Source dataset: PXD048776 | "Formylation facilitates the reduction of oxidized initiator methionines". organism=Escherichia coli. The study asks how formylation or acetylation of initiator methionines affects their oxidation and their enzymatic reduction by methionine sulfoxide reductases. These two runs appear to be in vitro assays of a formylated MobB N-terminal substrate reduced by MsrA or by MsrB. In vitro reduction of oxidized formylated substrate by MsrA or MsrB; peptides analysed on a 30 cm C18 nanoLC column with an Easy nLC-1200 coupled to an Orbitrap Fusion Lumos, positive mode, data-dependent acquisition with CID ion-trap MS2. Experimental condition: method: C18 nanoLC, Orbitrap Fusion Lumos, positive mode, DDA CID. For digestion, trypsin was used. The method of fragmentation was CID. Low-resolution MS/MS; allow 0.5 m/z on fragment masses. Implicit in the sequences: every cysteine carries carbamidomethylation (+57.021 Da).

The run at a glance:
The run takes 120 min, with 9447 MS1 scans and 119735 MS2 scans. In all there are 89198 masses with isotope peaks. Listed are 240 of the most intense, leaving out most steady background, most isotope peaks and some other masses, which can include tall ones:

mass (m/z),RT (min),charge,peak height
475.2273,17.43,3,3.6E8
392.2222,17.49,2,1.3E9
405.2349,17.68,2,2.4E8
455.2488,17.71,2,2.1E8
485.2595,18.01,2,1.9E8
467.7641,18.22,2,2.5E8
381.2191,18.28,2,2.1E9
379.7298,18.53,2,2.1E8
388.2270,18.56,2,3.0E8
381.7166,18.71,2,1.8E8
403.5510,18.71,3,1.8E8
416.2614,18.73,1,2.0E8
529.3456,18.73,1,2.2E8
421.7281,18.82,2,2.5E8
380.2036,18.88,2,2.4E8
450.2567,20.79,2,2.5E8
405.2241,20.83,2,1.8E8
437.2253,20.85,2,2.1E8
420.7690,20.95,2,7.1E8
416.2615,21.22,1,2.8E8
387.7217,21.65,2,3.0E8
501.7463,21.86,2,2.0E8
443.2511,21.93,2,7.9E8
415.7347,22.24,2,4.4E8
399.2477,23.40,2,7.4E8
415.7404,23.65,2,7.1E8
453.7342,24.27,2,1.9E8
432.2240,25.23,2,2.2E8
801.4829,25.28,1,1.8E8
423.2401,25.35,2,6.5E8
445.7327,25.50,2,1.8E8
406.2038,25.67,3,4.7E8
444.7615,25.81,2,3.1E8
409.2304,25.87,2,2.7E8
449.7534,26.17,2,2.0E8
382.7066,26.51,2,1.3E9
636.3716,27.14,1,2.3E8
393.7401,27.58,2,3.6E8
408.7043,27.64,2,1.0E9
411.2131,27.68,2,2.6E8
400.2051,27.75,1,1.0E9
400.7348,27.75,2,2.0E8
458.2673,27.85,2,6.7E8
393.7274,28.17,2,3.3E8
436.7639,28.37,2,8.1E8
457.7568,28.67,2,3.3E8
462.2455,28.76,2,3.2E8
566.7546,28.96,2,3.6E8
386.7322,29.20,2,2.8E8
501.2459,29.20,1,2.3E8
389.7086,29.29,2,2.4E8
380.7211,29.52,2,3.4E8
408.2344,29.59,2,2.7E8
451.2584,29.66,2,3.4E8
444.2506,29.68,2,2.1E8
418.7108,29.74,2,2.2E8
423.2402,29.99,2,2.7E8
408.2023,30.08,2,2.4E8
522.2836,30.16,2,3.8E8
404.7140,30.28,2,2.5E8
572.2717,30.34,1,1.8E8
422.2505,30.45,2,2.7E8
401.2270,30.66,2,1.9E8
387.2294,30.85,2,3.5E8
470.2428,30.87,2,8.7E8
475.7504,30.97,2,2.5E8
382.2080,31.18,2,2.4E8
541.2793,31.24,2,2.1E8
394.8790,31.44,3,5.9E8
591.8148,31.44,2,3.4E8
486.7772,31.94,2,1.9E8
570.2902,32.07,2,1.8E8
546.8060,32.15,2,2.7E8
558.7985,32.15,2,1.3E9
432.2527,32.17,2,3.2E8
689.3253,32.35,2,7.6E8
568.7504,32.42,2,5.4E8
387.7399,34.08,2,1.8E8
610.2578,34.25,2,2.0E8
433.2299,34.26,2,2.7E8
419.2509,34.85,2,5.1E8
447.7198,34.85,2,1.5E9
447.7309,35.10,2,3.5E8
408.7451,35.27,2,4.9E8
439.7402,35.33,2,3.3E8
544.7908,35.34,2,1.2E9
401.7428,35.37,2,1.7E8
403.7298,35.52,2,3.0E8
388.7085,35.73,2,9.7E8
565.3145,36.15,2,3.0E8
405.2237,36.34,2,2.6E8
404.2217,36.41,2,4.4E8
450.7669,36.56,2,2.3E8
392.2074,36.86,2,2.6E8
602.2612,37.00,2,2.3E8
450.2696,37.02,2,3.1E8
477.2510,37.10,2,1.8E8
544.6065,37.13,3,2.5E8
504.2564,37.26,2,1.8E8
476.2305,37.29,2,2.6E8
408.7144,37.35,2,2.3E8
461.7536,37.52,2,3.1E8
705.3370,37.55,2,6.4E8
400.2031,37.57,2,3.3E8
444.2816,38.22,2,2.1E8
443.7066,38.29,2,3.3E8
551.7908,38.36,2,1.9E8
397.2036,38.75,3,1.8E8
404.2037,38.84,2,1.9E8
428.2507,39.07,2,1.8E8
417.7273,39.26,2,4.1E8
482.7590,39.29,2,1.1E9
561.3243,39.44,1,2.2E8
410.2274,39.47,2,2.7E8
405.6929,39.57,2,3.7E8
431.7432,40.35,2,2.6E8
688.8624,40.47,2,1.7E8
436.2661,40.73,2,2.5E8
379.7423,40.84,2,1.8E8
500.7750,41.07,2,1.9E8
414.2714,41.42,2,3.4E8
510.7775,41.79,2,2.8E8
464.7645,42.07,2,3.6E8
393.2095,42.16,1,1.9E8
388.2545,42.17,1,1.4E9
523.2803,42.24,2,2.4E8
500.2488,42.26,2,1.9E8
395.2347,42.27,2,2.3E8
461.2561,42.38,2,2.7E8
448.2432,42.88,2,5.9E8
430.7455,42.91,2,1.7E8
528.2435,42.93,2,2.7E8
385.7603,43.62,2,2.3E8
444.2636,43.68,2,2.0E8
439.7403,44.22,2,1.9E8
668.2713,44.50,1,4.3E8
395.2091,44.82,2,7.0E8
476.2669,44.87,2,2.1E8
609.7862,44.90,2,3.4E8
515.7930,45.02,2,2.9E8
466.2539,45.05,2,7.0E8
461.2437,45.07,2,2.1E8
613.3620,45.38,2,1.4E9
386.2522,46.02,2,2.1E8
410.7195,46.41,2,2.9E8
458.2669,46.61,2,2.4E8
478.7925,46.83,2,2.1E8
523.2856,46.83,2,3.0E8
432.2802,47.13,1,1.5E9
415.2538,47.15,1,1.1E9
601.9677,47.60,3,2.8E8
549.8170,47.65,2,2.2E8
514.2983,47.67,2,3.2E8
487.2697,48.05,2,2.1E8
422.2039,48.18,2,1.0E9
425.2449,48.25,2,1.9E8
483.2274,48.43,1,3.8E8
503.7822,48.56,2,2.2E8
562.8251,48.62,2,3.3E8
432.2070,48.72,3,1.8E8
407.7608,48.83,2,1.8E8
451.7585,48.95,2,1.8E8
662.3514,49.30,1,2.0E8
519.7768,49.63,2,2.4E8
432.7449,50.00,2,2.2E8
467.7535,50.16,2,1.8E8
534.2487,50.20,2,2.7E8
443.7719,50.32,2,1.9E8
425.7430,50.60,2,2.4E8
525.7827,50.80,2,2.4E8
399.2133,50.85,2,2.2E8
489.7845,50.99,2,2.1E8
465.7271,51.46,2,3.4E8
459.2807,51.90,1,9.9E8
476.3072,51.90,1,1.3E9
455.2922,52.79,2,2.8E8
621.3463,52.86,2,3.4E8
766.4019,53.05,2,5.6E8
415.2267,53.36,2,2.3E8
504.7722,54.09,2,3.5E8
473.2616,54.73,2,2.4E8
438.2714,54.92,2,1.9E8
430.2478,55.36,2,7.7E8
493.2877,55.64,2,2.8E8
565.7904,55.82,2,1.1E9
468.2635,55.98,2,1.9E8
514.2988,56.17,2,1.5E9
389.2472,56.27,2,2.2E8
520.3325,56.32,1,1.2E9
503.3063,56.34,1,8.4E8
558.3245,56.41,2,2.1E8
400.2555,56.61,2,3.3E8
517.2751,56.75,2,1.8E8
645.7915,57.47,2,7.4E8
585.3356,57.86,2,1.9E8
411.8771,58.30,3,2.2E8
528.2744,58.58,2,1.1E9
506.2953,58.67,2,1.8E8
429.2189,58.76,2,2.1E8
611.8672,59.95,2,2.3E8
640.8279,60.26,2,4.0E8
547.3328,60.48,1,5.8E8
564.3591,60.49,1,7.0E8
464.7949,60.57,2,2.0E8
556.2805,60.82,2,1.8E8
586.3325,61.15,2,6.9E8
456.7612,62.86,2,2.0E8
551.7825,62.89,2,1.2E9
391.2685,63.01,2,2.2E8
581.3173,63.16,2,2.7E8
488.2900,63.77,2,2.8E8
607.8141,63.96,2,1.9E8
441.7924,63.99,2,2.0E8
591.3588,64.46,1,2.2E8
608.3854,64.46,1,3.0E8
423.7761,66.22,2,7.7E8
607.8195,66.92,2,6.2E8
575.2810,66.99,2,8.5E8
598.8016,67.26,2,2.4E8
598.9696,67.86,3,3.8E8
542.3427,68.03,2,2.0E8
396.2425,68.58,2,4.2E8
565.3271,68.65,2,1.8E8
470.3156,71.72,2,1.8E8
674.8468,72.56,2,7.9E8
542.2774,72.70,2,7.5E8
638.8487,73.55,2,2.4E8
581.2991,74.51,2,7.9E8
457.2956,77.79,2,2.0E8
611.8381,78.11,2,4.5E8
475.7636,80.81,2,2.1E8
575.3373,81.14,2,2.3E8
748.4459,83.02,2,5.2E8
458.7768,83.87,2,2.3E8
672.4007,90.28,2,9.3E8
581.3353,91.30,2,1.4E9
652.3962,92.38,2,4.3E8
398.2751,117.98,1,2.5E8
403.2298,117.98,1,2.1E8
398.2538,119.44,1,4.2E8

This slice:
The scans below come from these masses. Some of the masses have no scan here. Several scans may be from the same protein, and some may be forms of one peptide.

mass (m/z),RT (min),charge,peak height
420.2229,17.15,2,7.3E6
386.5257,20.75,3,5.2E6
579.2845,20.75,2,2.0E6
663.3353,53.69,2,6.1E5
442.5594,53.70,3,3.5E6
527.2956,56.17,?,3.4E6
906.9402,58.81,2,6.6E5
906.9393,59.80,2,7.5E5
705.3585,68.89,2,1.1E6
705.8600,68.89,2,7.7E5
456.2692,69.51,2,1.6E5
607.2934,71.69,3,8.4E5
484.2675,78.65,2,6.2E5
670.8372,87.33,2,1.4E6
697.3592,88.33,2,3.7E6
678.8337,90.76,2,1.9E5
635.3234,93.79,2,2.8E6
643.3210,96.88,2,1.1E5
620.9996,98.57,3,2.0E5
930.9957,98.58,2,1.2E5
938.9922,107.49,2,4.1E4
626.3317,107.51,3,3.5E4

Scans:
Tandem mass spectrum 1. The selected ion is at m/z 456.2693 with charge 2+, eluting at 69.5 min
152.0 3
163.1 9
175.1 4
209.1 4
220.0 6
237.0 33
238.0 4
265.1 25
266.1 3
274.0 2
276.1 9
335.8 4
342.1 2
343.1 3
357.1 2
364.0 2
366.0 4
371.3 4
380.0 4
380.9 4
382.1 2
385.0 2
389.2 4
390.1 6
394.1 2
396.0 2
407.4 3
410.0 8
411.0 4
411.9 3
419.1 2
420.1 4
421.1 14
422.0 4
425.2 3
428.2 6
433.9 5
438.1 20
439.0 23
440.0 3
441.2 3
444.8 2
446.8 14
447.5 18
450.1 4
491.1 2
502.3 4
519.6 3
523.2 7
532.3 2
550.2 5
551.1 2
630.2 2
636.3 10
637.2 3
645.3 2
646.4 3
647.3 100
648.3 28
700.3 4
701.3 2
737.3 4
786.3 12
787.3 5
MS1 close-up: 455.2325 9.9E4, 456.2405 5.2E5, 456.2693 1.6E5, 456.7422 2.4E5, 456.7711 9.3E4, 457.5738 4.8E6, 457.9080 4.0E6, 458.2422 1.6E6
Best candidate: [Gln->pyro-Glu]-QAVQLLTR
Reliability: near certain
From: DNA polymerase III subunit delta (holA, P28630)
Fragment matches:
175.1 → y1
265.1 → b3-NH3
276.1 → y2
389.2 → y3
447.5 → precursor-H2O++
502.3 → y4
523.2 → b5
630.2 → y5
636.3 → b6
637.2 → b6 iso1
737.3 → b7

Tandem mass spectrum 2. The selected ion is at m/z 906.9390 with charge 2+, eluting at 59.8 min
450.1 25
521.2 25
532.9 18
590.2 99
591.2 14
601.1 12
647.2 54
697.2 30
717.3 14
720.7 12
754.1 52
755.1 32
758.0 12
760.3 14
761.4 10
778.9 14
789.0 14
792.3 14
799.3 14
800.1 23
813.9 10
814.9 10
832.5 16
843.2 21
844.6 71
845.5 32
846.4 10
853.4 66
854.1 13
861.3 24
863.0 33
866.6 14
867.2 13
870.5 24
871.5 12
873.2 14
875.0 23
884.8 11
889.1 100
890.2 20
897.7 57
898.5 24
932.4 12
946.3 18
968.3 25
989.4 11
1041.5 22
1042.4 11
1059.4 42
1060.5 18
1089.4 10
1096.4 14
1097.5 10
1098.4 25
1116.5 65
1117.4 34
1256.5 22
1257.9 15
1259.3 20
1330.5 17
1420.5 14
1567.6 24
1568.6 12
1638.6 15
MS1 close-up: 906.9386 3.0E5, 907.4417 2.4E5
Best candidate: AIAVQAYQTLGCAGM[Dioxidation]AR
Reliability: likely
From: D-alanine--D-alanine ligase A (ddlA, P0A6J9), if the peptide is right
Fragment matches:
697.2 → y6
717.3 → b7
754.1 → y7
755.1 → y7 iso1
867.2 → y8
897.7 → precursor-H2O++
946.3 → b9
968.3 → y9
1041.5 → b10-H2O
1059.4 → b10
1060.5 → b10 iso1
1096.4 → y10
1097.5 → y10 iso1
1098.4 → b11-H2O
1116.5 → b11
1117.4 → b11 iso1
1259.3 → y11
1330.5 → y12
1567.6 → b15
1568.6 → b15 iso1
1638.6 → b16

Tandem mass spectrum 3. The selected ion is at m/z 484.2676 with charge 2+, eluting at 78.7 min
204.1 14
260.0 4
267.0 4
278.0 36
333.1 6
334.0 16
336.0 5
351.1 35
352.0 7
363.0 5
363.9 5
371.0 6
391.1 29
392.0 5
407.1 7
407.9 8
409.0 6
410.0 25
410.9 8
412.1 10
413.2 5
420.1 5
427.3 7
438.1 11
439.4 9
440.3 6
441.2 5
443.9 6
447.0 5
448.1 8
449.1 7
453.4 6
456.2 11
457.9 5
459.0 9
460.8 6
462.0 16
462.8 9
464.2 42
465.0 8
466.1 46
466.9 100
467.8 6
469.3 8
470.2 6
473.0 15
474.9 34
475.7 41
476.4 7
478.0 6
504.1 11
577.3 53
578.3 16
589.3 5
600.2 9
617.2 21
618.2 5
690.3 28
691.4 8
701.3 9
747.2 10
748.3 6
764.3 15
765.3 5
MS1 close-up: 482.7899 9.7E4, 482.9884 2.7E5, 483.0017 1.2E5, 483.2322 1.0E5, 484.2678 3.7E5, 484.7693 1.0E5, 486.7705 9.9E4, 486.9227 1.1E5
Best candidate: M[Dioxidation]NILLFGK
Reliability: very likely
From: dTDP-4-dehydrorhamnose reductase (rfbD, P37760)
Fragment matches:
204.1 → y2
260.0 → b2-H2O
278.0 → b2
333.1 → y3-H2O
351.1 → y3
352.0 → y3 iso1
391.1 → b3
392.0 → b3 iso1
464.2 → y4
465.0 → y4 iso1
474.9 → precursor-H2O++
504.1 → b4
577.3 → y5
578.3 → y5 iso1
589.3 → a5
600.2 → b5-NH3
617.2 → b5
618.2 → b5 iso1
690.3 → y6
691.4 → y6 iso1
747.2 → b6-NH3
748.3 → b6-NH3 iso1
764.3 → b6
765.3 → b6 iso1

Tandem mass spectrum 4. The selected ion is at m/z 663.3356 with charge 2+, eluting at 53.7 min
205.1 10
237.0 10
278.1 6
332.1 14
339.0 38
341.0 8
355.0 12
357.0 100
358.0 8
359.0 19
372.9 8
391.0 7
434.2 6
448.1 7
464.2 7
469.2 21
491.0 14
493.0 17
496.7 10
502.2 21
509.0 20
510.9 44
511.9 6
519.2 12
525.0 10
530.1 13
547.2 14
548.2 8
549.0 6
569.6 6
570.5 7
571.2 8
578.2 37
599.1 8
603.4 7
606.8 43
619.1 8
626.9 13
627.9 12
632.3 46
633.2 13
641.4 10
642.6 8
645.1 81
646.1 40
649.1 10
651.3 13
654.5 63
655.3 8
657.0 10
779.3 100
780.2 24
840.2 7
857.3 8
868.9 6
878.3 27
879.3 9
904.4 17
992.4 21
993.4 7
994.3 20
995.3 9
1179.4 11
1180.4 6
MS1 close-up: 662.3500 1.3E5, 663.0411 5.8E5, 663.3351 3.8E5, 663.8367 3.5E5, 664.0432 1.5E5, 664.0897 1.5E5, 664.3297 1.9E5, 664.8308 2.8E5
Best candidate: LGYNVFYHGQK
Reliability: near certain
From: Exodeoxyribonuclease III (xthA, P09030)
Fragment matches:
332.1 → y3
448.1 → b4
469.2 → y4
496.7 → y8++
519.2 → a5
530.1 → b5-NH3
547.2 → b5
578.2 → y9++
606.8 → y10++
632.3 → y5
633.2 → y5 iso1
654.5 → precursor-H2O++
779.3 → y6
780.2 → y6 iso1
840.2 → b7-NH3
857.3 → b7
878.3 → y7
879.3 → y7 iso1
992.4 → y8
993.4 → y8 iso1
994.3 → b8
995.3 → b8 iso1
1179.4 → b10
1180.4 → b10 iso1

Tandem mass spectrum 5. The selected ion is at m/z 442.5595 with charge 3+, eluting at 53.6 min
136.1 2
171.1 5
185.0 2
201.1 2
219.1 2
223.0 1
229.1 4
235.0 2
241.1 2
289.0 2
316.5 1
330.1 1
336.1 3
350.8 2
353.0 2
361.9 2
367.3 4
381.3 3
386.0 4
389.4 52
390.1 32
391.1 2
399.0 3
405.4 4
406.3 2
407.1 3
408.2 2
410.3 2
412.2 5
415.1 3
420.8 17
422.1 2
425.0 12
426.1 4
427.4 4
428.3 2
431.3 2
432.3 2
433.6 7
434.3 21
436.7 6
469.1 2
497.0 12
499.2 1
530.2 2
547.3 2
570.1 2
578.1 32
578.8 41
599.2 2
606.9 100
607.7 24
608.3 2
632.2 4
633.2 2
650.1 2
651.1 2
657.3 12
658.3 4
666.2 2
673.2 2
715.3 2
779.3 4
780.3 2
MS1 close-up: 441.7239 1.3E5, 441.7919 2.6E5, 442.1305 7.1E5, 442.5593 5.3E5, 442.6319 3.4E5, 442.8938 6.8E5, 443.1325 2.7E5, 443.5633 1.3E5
The same neutral mass as scan 4, in a different charge state and at about the same time. The peaks in common include that scan's y4, y5, y6, y8++, y9++ and y10++.
Best candidate: LGYNVFYHGQK
Reliability: near certain
From: Exodeoxyribonuclease III (xthA, P09030)
Fragment matches:
136.1 → imm. Y
171.1 → b2
390.1 → y6++
469.1 → y4
497.0 → y8++
578.1 → y9++
606.9 → y10++
632.2 → y5
633.2 → y5 iso1
779.3 → y6
780.3 → y6 iso1

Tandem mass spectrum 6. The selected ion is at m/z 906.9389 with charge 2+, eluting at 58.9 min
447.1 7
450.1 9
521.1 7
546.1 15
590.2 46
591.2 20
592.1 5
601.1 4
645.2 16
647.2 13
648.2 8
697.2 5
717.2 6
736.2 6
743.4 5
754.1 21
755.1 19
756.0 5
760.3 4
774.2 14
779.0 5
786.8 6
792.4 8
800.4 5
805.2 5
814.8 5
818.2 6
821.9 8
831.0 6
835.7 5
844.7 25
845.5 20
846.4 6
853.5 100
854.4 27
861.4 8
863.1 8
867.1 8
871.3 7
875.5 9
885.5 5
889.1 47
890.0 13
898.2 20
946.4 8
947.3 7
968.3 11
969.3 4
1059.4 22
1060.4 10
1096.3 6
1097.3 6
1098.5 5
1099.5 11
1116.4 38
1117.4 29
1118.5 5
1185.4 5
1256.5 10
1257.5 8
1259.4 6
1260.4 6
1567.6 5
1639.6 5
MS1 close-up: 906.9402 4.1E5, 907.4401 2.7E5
Best candidate: AIAVQAYQTLGCAGM[Dioxidation]AR
Reliability: very likely
From: D-alanine--D-alanine ligase A (ddlA, P0A6J9)
Fragment matches:
697.2 → y6
717.2 → b7
736.2 → y7-H2O
754.1 → y7
814.8 → y15++
867.1 → y8
871.3 → y16++
946.4 → b9
968.3 → y9
969.3 → y9 iso1
1059.4 → b10
1060.4 → b10 iso1
1096.3 → y10
1099.5 → b11-NH3
1116.4 → b11
1117.4 → b11 iso1
1567.6 → b15

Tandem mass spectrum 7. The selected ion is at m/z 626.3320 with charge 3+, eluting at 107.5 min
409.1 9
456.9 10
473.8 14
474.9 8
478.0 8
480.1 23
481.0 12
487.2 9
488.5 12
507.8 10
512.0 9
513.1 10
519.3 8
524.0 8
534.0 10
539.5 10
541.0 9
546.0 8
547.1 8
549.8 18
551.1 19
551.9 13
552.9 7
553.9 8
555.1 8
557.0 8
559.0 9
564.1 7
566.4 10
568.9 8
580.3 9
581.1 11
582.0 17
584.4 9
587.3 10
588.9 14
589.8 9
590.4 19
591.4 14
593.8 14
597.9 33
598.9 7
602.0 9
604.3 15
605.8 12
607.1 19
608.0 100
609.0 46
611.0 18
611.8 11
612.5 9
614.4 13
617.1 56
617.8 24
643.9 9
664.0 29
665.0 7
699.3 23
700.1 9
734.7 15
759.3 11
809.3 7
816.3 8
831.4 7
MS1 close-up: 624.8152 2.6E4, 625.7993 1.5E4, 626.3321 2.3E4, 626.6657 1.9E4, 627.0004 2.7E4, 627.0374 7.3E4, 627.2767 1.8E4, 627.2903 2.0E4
Best candidate: TTTGDGIVAGLQVLAAM[Dioxidation]AR
Reliability: toss-up
From: Phosphoglucosamine mutase (glmM, P31120), if the peptide is right
Fragment matches:
409.1 → y3
480.1 → y4
551.1 → y5
699.3 → b15++
816.3 → b9 or b17++

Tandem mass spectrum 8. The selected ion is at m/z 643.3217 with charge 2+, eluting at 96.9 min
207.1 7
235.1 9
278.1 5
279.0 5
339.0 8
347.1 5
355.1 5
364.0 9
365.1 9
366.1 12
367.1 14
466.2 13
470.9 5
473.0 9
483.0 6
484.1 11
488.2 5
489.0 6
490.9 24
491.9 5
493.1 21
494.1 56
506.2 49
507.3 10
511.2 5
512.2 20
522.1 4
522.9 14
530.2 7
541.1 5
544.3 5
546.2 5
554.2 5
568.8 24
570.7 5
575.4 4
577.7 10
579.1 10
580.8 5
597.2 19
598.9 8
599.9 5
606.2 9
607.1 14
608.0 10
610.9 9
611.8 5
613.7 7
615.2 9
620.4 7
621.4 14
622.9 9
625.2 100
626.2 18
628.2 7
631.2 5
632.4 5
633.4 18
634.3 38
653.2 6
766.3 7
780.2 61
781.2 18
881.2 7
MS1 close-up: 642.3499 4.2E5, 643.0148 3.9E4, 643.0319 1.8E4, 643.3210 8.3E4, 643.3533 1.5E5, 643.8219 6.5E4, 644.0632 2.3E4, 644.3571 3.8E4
Best candidate: no peptide assigned

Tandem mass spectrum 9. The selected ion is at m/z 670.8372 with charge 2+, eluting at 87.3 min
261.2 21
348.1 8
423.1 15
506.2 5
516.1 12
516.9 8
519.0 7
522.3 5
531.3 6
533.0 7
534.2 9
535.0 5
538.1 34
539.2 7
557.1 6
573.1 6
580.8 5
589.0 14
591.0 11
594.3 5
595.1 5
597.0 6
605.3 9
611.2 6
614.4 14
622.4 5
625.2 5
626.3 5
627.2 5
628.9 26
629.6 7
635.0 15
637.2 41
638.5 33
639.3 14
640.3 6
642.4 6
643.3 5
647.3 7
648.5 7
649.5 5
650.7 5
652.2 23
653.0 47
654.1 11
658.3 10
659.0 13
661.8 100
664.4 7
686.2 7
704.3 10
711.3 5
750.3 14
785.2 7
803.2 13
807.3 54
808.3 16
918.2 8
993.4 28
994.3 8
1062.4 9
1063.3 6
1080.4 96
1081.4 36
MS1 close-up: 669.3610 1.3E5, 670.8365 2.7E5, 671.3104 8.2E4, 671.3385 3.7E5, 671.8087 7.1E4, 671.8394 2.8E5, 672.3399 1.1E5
Best candidate: LM[Oxidation]SWGLVDTFR
Reliability: near certain
From: Exodeoxyribonuclease III (xthA, P09030)
Fragment matches:
261.2 → b2
348.1 → b3
423.1 → y3
506.2 → a4
516.1 → b4-H2O
534.2 → b4
538.1 → y4
539.2 → y4 iso1
573.1 → b5-H2O
591.0 → b5
605.3 → y10-H2O++
614.4 → y10++
637.2 → y5
661.8 → precursor-H2O++
686.2 → b6-H2O
704.3 → b6
750.3 → y6
785.2 → b7-H2O
803.2 → b7
807.3 → y7
808.3 → y7 iso1
918.2 → b8
993.4 → y8
994.3 → y8 iso1
1062.4 → y9-H2O
1080.4 → y9
1081.4 → y9 iso1

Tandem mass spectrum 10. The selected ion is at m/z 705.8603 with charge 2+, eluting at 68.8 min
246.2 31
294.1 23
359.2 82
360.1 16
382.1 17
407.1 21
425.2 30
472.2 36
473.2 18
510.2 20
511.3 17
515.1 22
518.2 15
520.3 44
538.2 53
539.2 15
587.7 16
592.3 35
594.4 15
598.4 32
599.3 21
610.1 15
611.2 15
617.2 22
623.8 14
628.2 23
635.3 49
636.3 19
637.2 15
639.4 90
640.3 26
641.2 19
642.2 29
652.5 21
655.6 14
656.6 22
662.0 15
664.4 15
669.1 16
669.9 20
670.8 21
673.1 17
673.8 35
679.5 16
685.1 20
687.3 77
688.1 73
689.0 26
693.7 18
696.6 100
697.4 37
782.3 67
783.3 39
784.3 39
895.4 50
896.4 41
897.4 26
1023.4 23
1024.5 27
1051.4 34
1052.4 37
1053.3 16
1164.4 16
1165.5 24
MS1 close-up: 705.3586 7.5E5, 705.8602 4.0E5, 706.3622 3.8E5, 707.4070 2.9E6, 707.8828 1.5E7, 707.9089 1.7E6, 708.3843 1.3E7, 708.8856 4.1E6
Best candidate: VDGDQIM[Oxidation]YIIAR as its M+1 isotope
Reliability: near certain
From: Phosphoglucosamine mutase (glmM, P31120)
Fragment matches:
246.2 → y2
359.2 → y3
360.1 → y3 iso1
472.2 → y4
515.1 → b5
598.4 → y10++
611.2 → b6-NH3
617.2 → y5-H2O
628.2 → b6
635.3 → y5
636.3 → y5 iso1
696.6 → precursor-H2O++
782.3 → y6
783.3 → y6 iso1
895.4 → y7
1023.4 → y8
1051.4 → b9
1164.4 → b10

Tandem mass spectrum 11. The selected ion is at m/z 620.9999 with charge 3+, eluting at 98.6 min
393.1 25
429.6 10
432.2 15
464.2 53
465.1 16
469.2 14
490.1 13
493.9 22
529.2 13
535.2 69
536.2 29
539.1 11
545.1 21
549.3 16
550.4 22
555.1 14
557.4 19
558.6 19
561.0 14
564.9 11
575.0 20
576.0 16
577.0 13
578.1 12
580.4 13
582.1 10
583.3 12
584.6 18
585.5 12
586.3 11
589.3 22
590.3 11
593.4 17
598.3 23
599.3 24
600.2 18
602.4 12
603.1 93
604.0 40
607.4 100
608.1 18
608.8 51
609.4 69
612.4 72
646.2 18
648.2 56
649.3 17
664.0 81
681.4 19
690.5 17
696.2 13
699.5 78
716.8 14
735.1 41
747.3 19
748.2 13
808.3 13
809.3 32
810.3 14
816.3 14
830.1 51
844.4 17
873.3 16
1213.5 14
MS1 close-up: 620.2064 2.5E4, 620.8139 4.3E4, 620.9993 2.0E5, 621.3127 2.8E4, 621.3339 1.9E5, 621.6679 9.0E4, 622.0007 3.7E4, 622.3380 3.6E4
Best candidate: TTTGDGIVAGLQVLAAM[Oxidation]AR
Reliability: near certain
From: Phosphoglucosamine mutase (glmM, P31120)
Fragment matches:
393.1 → y3
464.2 → y4
465.1 → y4 iso1
493.9 → b11++
535.2 → y5
536.2 → y5 iso1
607.4 → b13++
608.8 → y12++
646.2 → b7
648.2 → y6
649.3 → y6 iso1
664.0 → b14++
690.5 → b15-H2O++
699.5 → b15++
735.1 → b16++
747.3 → y7
808.3 → b17++
816.3 → b9
830.1 → y17++
873.3 → b10
1213.5 → b13

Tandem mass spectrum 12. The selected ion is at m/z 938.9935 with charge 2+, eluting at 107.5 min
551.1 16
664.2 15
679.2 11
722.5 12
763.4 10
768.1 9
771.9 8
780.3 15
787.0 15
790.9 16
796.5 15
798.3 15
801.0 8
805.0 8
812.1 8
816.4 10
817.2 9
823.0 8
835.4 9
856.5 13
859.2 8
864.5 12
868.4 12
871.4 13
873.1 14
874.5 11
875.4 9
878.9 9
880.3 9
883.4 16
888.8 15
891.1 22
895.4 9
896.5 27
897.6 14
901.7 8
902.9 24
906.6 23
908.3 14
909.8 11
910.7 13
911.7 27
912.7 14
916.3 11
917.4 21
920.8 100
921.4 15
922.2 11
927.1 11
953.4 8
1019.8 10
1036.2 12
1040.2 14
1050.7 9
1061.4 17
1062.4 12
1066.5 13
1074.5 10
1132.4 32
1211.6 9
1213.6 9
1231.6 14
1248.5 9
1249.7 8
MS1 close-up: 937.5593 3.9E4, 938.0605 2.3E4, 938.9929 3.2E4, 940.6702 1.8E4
Relative to scan 11, the neutral mass is about 15.99 Da heavier. Shared peaks include that scan's b13. Moved by the same mass: scan 11's y5 to 551.1, y6 to 664.2, y7 to 763.4.
Best candidate: TTTGDGIVAGLQVLAAM[Dioxidation]AR
Reliability: very likely
From: Phosphoglucosamine mutase (glmM, P31120)
Fragment matches:
551.1 → y5
664.2 → y6
763.4 → y7
798.3 → b9-H2O
891.1 → y8
1061.4 → y10
1062.4 → y10 iso1
1132.4 → y11
1213.6 → b13
1231.6 → y12

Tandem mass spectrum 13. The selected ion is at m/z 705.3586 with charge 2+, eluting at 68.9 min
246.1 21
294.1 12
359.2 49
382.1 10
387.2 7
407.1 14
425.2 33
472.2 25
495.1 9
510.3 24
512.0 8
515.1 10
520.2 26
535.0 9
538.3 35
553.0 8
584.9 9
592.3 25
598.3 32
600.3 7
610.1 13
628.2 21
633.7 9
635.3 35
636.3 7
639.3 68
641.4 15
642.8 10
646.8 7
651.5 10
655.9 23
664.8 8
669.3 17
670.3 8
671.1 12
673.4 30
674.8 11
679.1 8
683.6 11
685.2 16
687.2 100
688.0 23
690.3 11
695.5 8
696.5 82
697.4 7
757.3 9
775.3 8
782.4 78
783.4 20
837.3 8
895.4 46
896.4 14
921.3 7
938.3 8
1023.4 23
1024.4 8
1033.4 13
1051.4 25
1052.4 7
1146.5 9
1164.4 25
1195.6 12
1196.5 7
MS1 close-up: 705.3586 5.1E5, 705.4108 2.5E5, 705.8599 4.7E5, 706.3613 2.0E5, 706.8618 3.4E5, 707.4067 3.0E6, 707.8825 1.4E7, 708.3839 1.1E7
Best candidate: VDGDQIM[Oxidation]YIIAR
Reliability: near certain
From: Phosphoglucosamine mutase (glmM, P31120)
Fragment matches:
246.1 → y2
359.2 → y3
387.2 → b4
472.2 → y4
515.1 → b5
598.3 → y10++
600.3 → a6
610.1 → b6-H2O
628.2 → b6
635.3 → y5
636.3 → y5 iso1
646.8 → y11-H2O++
655.9 → y11++
696.5 → precursor-H2O++
757.3 → b7-H2O
775.3 → b7
782.4 → y6
783.4 → y6 iso1
895.4 → y7
896.4 → y7 iso1
921.3 → b8-NH3
938.3 → b8
1023.4 → y8
1024.4 → y8 iso1
1033.4 → b9-H2O
1051.4 → b9
1052.4 → b9 iso1
1146.5 → b10-H2O
1164.4 → b10
1195.6 → y10
1196.5 → y10 iso1

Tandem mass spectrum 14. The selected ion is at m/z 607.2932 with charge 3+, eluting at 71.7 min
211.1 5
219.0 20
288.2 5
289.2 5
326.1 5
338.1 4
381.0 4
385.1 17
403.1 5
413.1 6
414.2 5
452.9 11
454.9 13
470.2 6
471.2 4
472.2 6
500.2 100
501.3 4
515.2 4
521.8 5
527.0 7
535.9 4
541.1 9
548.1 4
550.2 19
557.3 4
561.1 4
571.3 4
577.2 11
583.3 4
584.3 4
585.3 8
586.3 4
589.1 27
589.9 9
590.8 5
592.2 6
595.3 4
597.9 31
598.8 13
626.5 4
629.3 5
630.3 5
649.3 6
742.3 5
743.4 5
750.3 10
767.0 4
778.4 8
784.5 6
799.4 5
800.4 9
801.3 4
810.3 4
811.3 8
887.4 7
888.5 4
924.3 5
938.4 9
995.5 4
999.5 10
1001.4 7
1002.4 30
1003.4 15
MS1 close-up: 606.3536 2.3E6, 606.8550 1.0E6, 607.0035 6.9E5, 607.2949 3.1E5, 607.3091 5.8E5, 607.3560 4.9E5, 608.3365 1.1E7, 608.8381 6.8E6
Best candidate: TM[Dioxidation]NTPHGDAITVFDLR
Reliability: toss-up
From: S-ribosylhomocysteine lyase (luxS, Q8X902), if the peptide is right
Fragment matches:
288.2 → y2
385.1 → y3-H2O
403.1 → y3
535.9 → b10++
550.2 → y4
577.2 → b5
649.3 → y5
750.3 → y6
767.0 → b14++
778.4 → y14++

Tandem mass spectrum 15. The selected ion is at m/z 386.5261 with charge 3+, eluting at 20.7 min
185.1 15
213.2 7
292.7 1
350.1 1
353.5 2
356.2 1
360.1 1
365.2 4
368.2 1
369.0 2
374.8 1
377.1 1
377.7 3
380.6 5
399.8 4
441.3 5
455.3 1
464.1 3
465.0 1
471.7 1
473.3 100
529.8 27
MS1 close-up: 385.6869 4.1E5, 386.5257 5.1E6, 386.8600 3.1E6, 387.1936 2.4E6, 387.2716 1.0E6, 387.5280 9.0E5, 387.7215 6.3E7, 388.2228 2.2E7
Best candidate: VIM[Oxidation]VDHEGNK
Reliability: near certain
From: Phosphoglucosamine mutase (glmM, P31120)
Fragment matches:
185.1 → a2
213.2 → b2
380.6 → precursor-H2O+++
399.8 → y7++
441.3 → b4-H2O
464.1 → y8-H2O++
473.3 → y8++
529.8 → y9++

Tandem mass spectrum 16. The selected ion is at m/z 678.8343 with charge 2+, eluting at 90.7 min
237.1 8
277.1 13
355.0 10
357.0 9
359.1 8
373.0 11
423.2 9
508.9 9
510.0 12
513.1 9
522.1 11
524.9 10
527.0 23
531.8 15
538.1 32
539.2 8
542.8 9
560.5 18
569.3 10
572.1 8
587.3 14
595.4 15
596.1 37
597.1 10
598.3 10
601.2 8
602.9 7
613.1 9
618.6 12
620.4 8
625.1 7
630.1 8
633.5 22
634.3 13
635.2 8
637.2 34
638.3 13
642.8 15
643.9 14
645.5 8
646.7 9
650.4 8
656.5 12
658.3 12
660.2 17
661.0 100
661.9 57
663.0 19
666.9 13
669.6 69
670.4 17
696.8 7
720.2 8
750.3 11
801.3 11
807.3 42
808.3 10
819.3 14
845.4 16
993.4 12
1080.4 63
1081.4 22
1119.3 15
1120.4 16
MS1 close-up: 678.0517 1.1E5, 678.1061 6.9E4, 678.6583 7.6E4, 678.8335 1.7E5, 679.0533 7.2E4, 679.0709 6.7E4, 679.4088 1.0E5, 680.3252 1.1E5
Against scan 9, the neutral mass is about 15.99 Da heavier. Shared peaks include that scan's y3, y4, y5, y6, y7, y8 and y9. Moved by the same mass: that scan's b2 to 277.1, b6 to 720.2, b7 to 819.3.
Best candidate: LM[Dioxidation]SWGLVDTFR
Reliability: very likely
From: Exodeoxyribonuclease III (xthA, P09030)
Fragment matches:
277.1 → b2
423.2 → y3
522.1 → a4
538.1 → y4
539.2 → y4 iso1
637.2 → y5
638.3 → y5 iso1
669.6 → precursor-H2O++
720.2 → b6
750.3 → y6
801.3 → b7-H2O
807.3 → y7
808.3 → y7 iso1
819.3 → b7
993.4 → y8
1080.4 → y9
1081.4 → y9 iso1

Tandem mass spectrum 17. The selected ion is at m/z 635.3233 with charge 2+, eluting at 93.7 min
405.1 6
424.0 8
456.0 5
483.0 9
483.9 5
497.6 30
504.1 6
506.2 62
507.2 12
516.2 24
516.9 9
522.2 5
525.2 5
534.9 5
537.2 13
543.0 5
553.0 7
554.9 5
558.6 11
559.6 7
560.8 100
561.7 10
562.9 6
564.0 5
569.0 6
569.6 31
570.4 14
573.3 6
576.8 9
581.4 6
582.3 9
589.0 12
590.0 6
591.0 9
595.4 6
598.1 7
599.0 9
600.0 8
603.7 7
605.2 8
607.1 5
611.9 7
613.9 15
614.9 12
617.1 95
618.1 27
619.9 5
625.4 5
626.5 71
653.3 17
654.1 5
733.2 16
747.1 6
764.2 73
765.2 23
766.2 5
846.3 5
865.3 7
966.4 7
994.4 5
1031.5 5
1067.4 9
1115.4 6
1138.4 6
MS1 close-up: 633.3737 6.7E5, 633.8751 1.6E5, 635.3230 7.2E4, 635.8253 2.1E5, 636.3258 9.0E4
Best candidate: M[Oxidation]LNELFTTTAI
Reliability: near certain
From: dTDP-4-dehydrorhamnose reductase (rfbD, P37760)
Fragment matches:
405.1 → y4
504.1 → b4
506.2 → y5
507.2 → y5 iso1
617.1 → b5
618.1 → b5 iso1
626.5 → precursor-H2O++
653.3 → y6
654.1 → y6 iso1
764.2 → b6
765.2 → b6 iso1
865.3 → b7
966.4 → b8
1067.4 → b9
1138.4 → b10

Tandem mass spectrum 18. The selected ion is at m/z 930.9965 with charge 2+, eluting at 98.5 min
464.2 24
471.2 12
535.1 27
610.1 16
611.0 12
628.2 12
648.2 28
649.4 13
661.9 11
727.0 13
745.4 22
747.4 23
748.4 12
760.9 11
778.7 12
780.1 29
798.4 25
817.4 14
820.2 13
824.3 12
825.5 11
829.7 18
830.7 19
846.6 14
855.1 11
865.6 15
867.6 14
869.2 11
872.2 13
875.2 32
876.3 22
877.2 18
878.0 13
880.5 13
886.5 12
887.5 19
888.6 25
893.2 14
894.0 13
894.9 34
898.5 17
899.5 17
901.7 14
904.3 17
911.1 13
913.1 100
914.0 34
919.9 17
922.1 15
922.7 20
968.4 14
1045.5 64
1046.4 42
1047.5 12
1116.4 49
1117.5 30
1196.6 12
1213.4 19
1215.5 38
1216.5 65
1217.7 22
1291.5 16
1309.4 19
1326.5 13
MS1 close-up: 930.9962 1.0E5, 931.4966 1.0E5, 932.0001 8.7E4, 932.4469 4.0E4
The same neutral mass as scan 11, in a different charge state and at about the same time. Shared peaks include that scan's b13, y4, y5, y6 and y7.
Best candidate: TTTGDGIVAGLQVLAAM[Oxidation]AR
Reliability: near certain
From: Phosphoglucosamine mutase (glmM, P31120)
Fragment matches:
464.2 → y4
535.1 → y5
628.2 → b7-H2O
648.2 → y6
649.4 → y6 iso1
745.4 → b8
747.4 → y7
748.4 → y7 iso1
798.4 → b9-H2O
875.2 → y8
876.3 → y8 iso1
880.5 → y18++
922.1 → precursor-H2O++
968.4 → b11-H2O
1045.5 → y10
1046.4 → y10 iso1
1116.4 → y11
1117.5 → y11 iso1
1213.4 → b13
1215.5 → y12
1326.5 → b14

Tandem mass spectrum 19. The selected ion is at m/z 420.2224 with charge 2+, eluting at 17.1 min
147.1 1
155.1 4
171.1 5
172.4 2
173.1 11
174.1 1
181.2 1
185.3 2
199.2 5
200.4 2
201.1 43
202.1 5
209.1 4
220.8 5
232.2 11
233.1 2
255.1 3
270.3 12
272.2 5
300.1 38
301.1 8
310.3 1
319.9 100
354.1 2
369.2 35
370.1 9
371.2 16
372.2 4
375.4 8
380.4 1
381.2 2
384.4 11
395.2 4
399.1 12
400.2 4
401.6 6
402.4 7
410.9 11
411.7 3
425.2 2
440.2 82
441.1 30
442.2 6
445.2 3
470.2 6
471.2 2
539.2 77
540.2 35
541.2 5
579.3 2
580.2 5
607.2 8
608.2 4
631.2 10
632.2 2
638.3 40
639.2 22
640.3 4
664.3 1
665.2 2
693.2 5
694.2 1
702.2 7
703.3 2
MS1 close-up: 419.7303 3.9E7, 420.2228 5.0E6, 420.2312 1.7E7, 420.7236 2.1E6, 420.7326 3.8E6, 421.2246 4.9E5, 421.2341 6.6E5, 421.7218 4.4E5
Best candidate: HAADNALK
Reliability: very likely
From: D-alanine--D-alanine ligase A (ddlA, P0A6J9)
Fragment matches:
209.1 → b2
395.2 → b4
445.2 → y4
580.2 → b6
631.2 → y6
632.2 → y6 iso1
693.2 → b7
694.2 → b7 iso1
702.2 → y7
703.3 → y7 iso1

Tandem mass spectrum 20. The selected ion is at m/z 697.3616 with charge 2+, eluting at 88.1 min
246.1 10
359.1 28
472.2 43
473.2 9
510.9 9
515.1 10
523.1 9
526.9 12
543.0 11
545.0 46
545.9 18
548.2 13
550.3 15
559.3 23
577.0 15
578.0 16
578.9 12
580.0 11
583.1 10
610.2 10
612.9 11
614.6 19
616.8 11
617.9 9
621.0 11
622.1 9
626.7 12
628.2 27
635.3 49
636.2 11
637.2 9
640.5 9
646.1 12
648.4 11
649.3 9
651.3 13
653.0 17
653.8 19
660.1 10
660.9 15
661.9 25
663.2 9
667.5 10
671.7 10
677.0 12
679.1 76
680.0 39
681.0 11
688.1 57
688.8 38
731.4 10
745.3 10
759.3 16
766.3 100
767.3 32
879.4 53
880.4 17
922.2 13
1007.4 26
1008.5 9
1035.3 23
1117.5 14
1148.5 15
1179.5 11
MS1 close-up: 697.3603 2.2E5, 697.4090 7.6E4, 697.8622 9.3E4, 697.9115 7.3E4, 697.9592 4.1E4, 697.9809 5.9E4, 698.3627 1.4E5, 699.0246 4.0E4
Relative to scan 13, this peptide measures about 15.99 Da lighter. The peaks in common include scan 13's b5, b6, y2, y3, y4 and y5. Moved by the same mass: scan 13's b7 to 759.3, b8 to 922.2, b9 to 1035.3, b10 to 1148.5, y6 to 766.3.
Best candidate: VDGDQIMYIIAR
Reliability: near certain
From: Phosphoglucosamine mutase (glmM, P31120)
Fragment matches:
246.1 → y2
359.1 → y3
472.2 → y4
473.2 → y4 iso1
515.1 → b5
610.2 → b6-H2O
628.2 → b6
635.3 → y5
636.2 → y5 iso1
688.1 → precursor-H2O++
759.3 → b7
766.3 → y6
767.3 → y6 iso1
879.4 → y7
880.4 → y7 iso1
922.2 → b8
1007.4 → y8
1008.5 → y8 iso1
1035.3 → b9
1148.5 → b10
1179.5 → y10

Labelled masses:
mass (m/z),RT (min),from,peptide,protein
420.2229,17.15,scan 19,HAADNALK,ddlA
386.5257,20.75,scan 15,VIM[Oxidation]VDHEGNK,glmM
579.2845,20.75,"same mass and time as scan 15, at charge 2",VIM[Oxidation]VDHEGNK,glmM
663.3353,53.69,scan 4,LGYNVFYHGQK,xthA
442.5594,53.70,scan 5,LGYNVFYHGQK,xthA
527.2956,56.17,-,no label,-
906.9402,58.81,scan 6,AIAVQAYQTLGCAGM[Dioxidation]AR,ddlA
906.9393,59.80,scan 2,AIAVQAYQTLGCAGM[Dioxidation]AR (uncertain),"ddlA, if the peptide is right"
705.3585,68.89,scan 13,VDGDQIM[Oxidation]YIIAR,glmM
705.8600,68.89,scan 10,VDGDQIM[Oxidation]YIIAR as its M+1 isotope,glmM
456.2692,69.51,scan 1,[Gln->pyro-Glu]-QAVQLLTR,holA
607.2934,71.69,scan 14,TM[Dioxidation]NTPHGDAITVFDLR (only a guess),"luxS, if the peptide is right"
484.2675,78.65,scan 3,M[Dioxidation]NILLFGK,rfbD
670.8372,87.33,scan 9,LM[Oxidation]SWGLVDTFR,xthA
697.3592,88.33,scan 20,VDGDQIMYIIAR,glmM
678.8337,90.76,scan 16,LM[Dioxidation]SWGLVDTFR,xthA
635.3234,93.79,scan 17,M[Oxidation]LNELFTTTAI,rfbD
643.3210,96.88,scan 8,no label,-
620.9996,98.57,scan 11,TTTGDGIVAGLQVLAAM[Oxidation]AR,glmM
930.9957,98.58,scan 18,TTTGDGIVAGLQVLAAM[Oxidation]AR,glmM
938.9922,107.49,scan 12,TTTGDGIVAGLQVLAAM[Dioxidation]AR,glmM
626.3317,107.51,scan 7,TTTGDGIVAGLQVLAAM[Dioxidation]AR (only a guess),"glmM, if the peptide is right"

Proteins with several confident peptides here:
- Scans 3 and 17: 2 peptides of dTDP-4-dehydrorhamnose reductase (rfbD, P37760). These scans cover residues 1-8 and 289-299 of its 299 residues.
- Scans 4, 5, 9 and 16: 2 peptides of Exodeoxyribonuclease III (xthA, P09030). These scans cover residues 50-60 and 190-200 of its 268 residues.
- Scans 6 and 19: 2 peptides of D-alanine--D-alanine ligase A (ddlA, P0A6J9). These scans cover residues 284-300 and 354-361 of its 364 residues. Scan 2 may belong here too.
- Scans 10, 11, 12, 13, 15, 18 and 20: 3 peptides of Phosphoglucosamine mutase (glmM, P31120). These scans cover residues 247-268 and 336-354 of its 445 residues. Scan 7 may belong here too.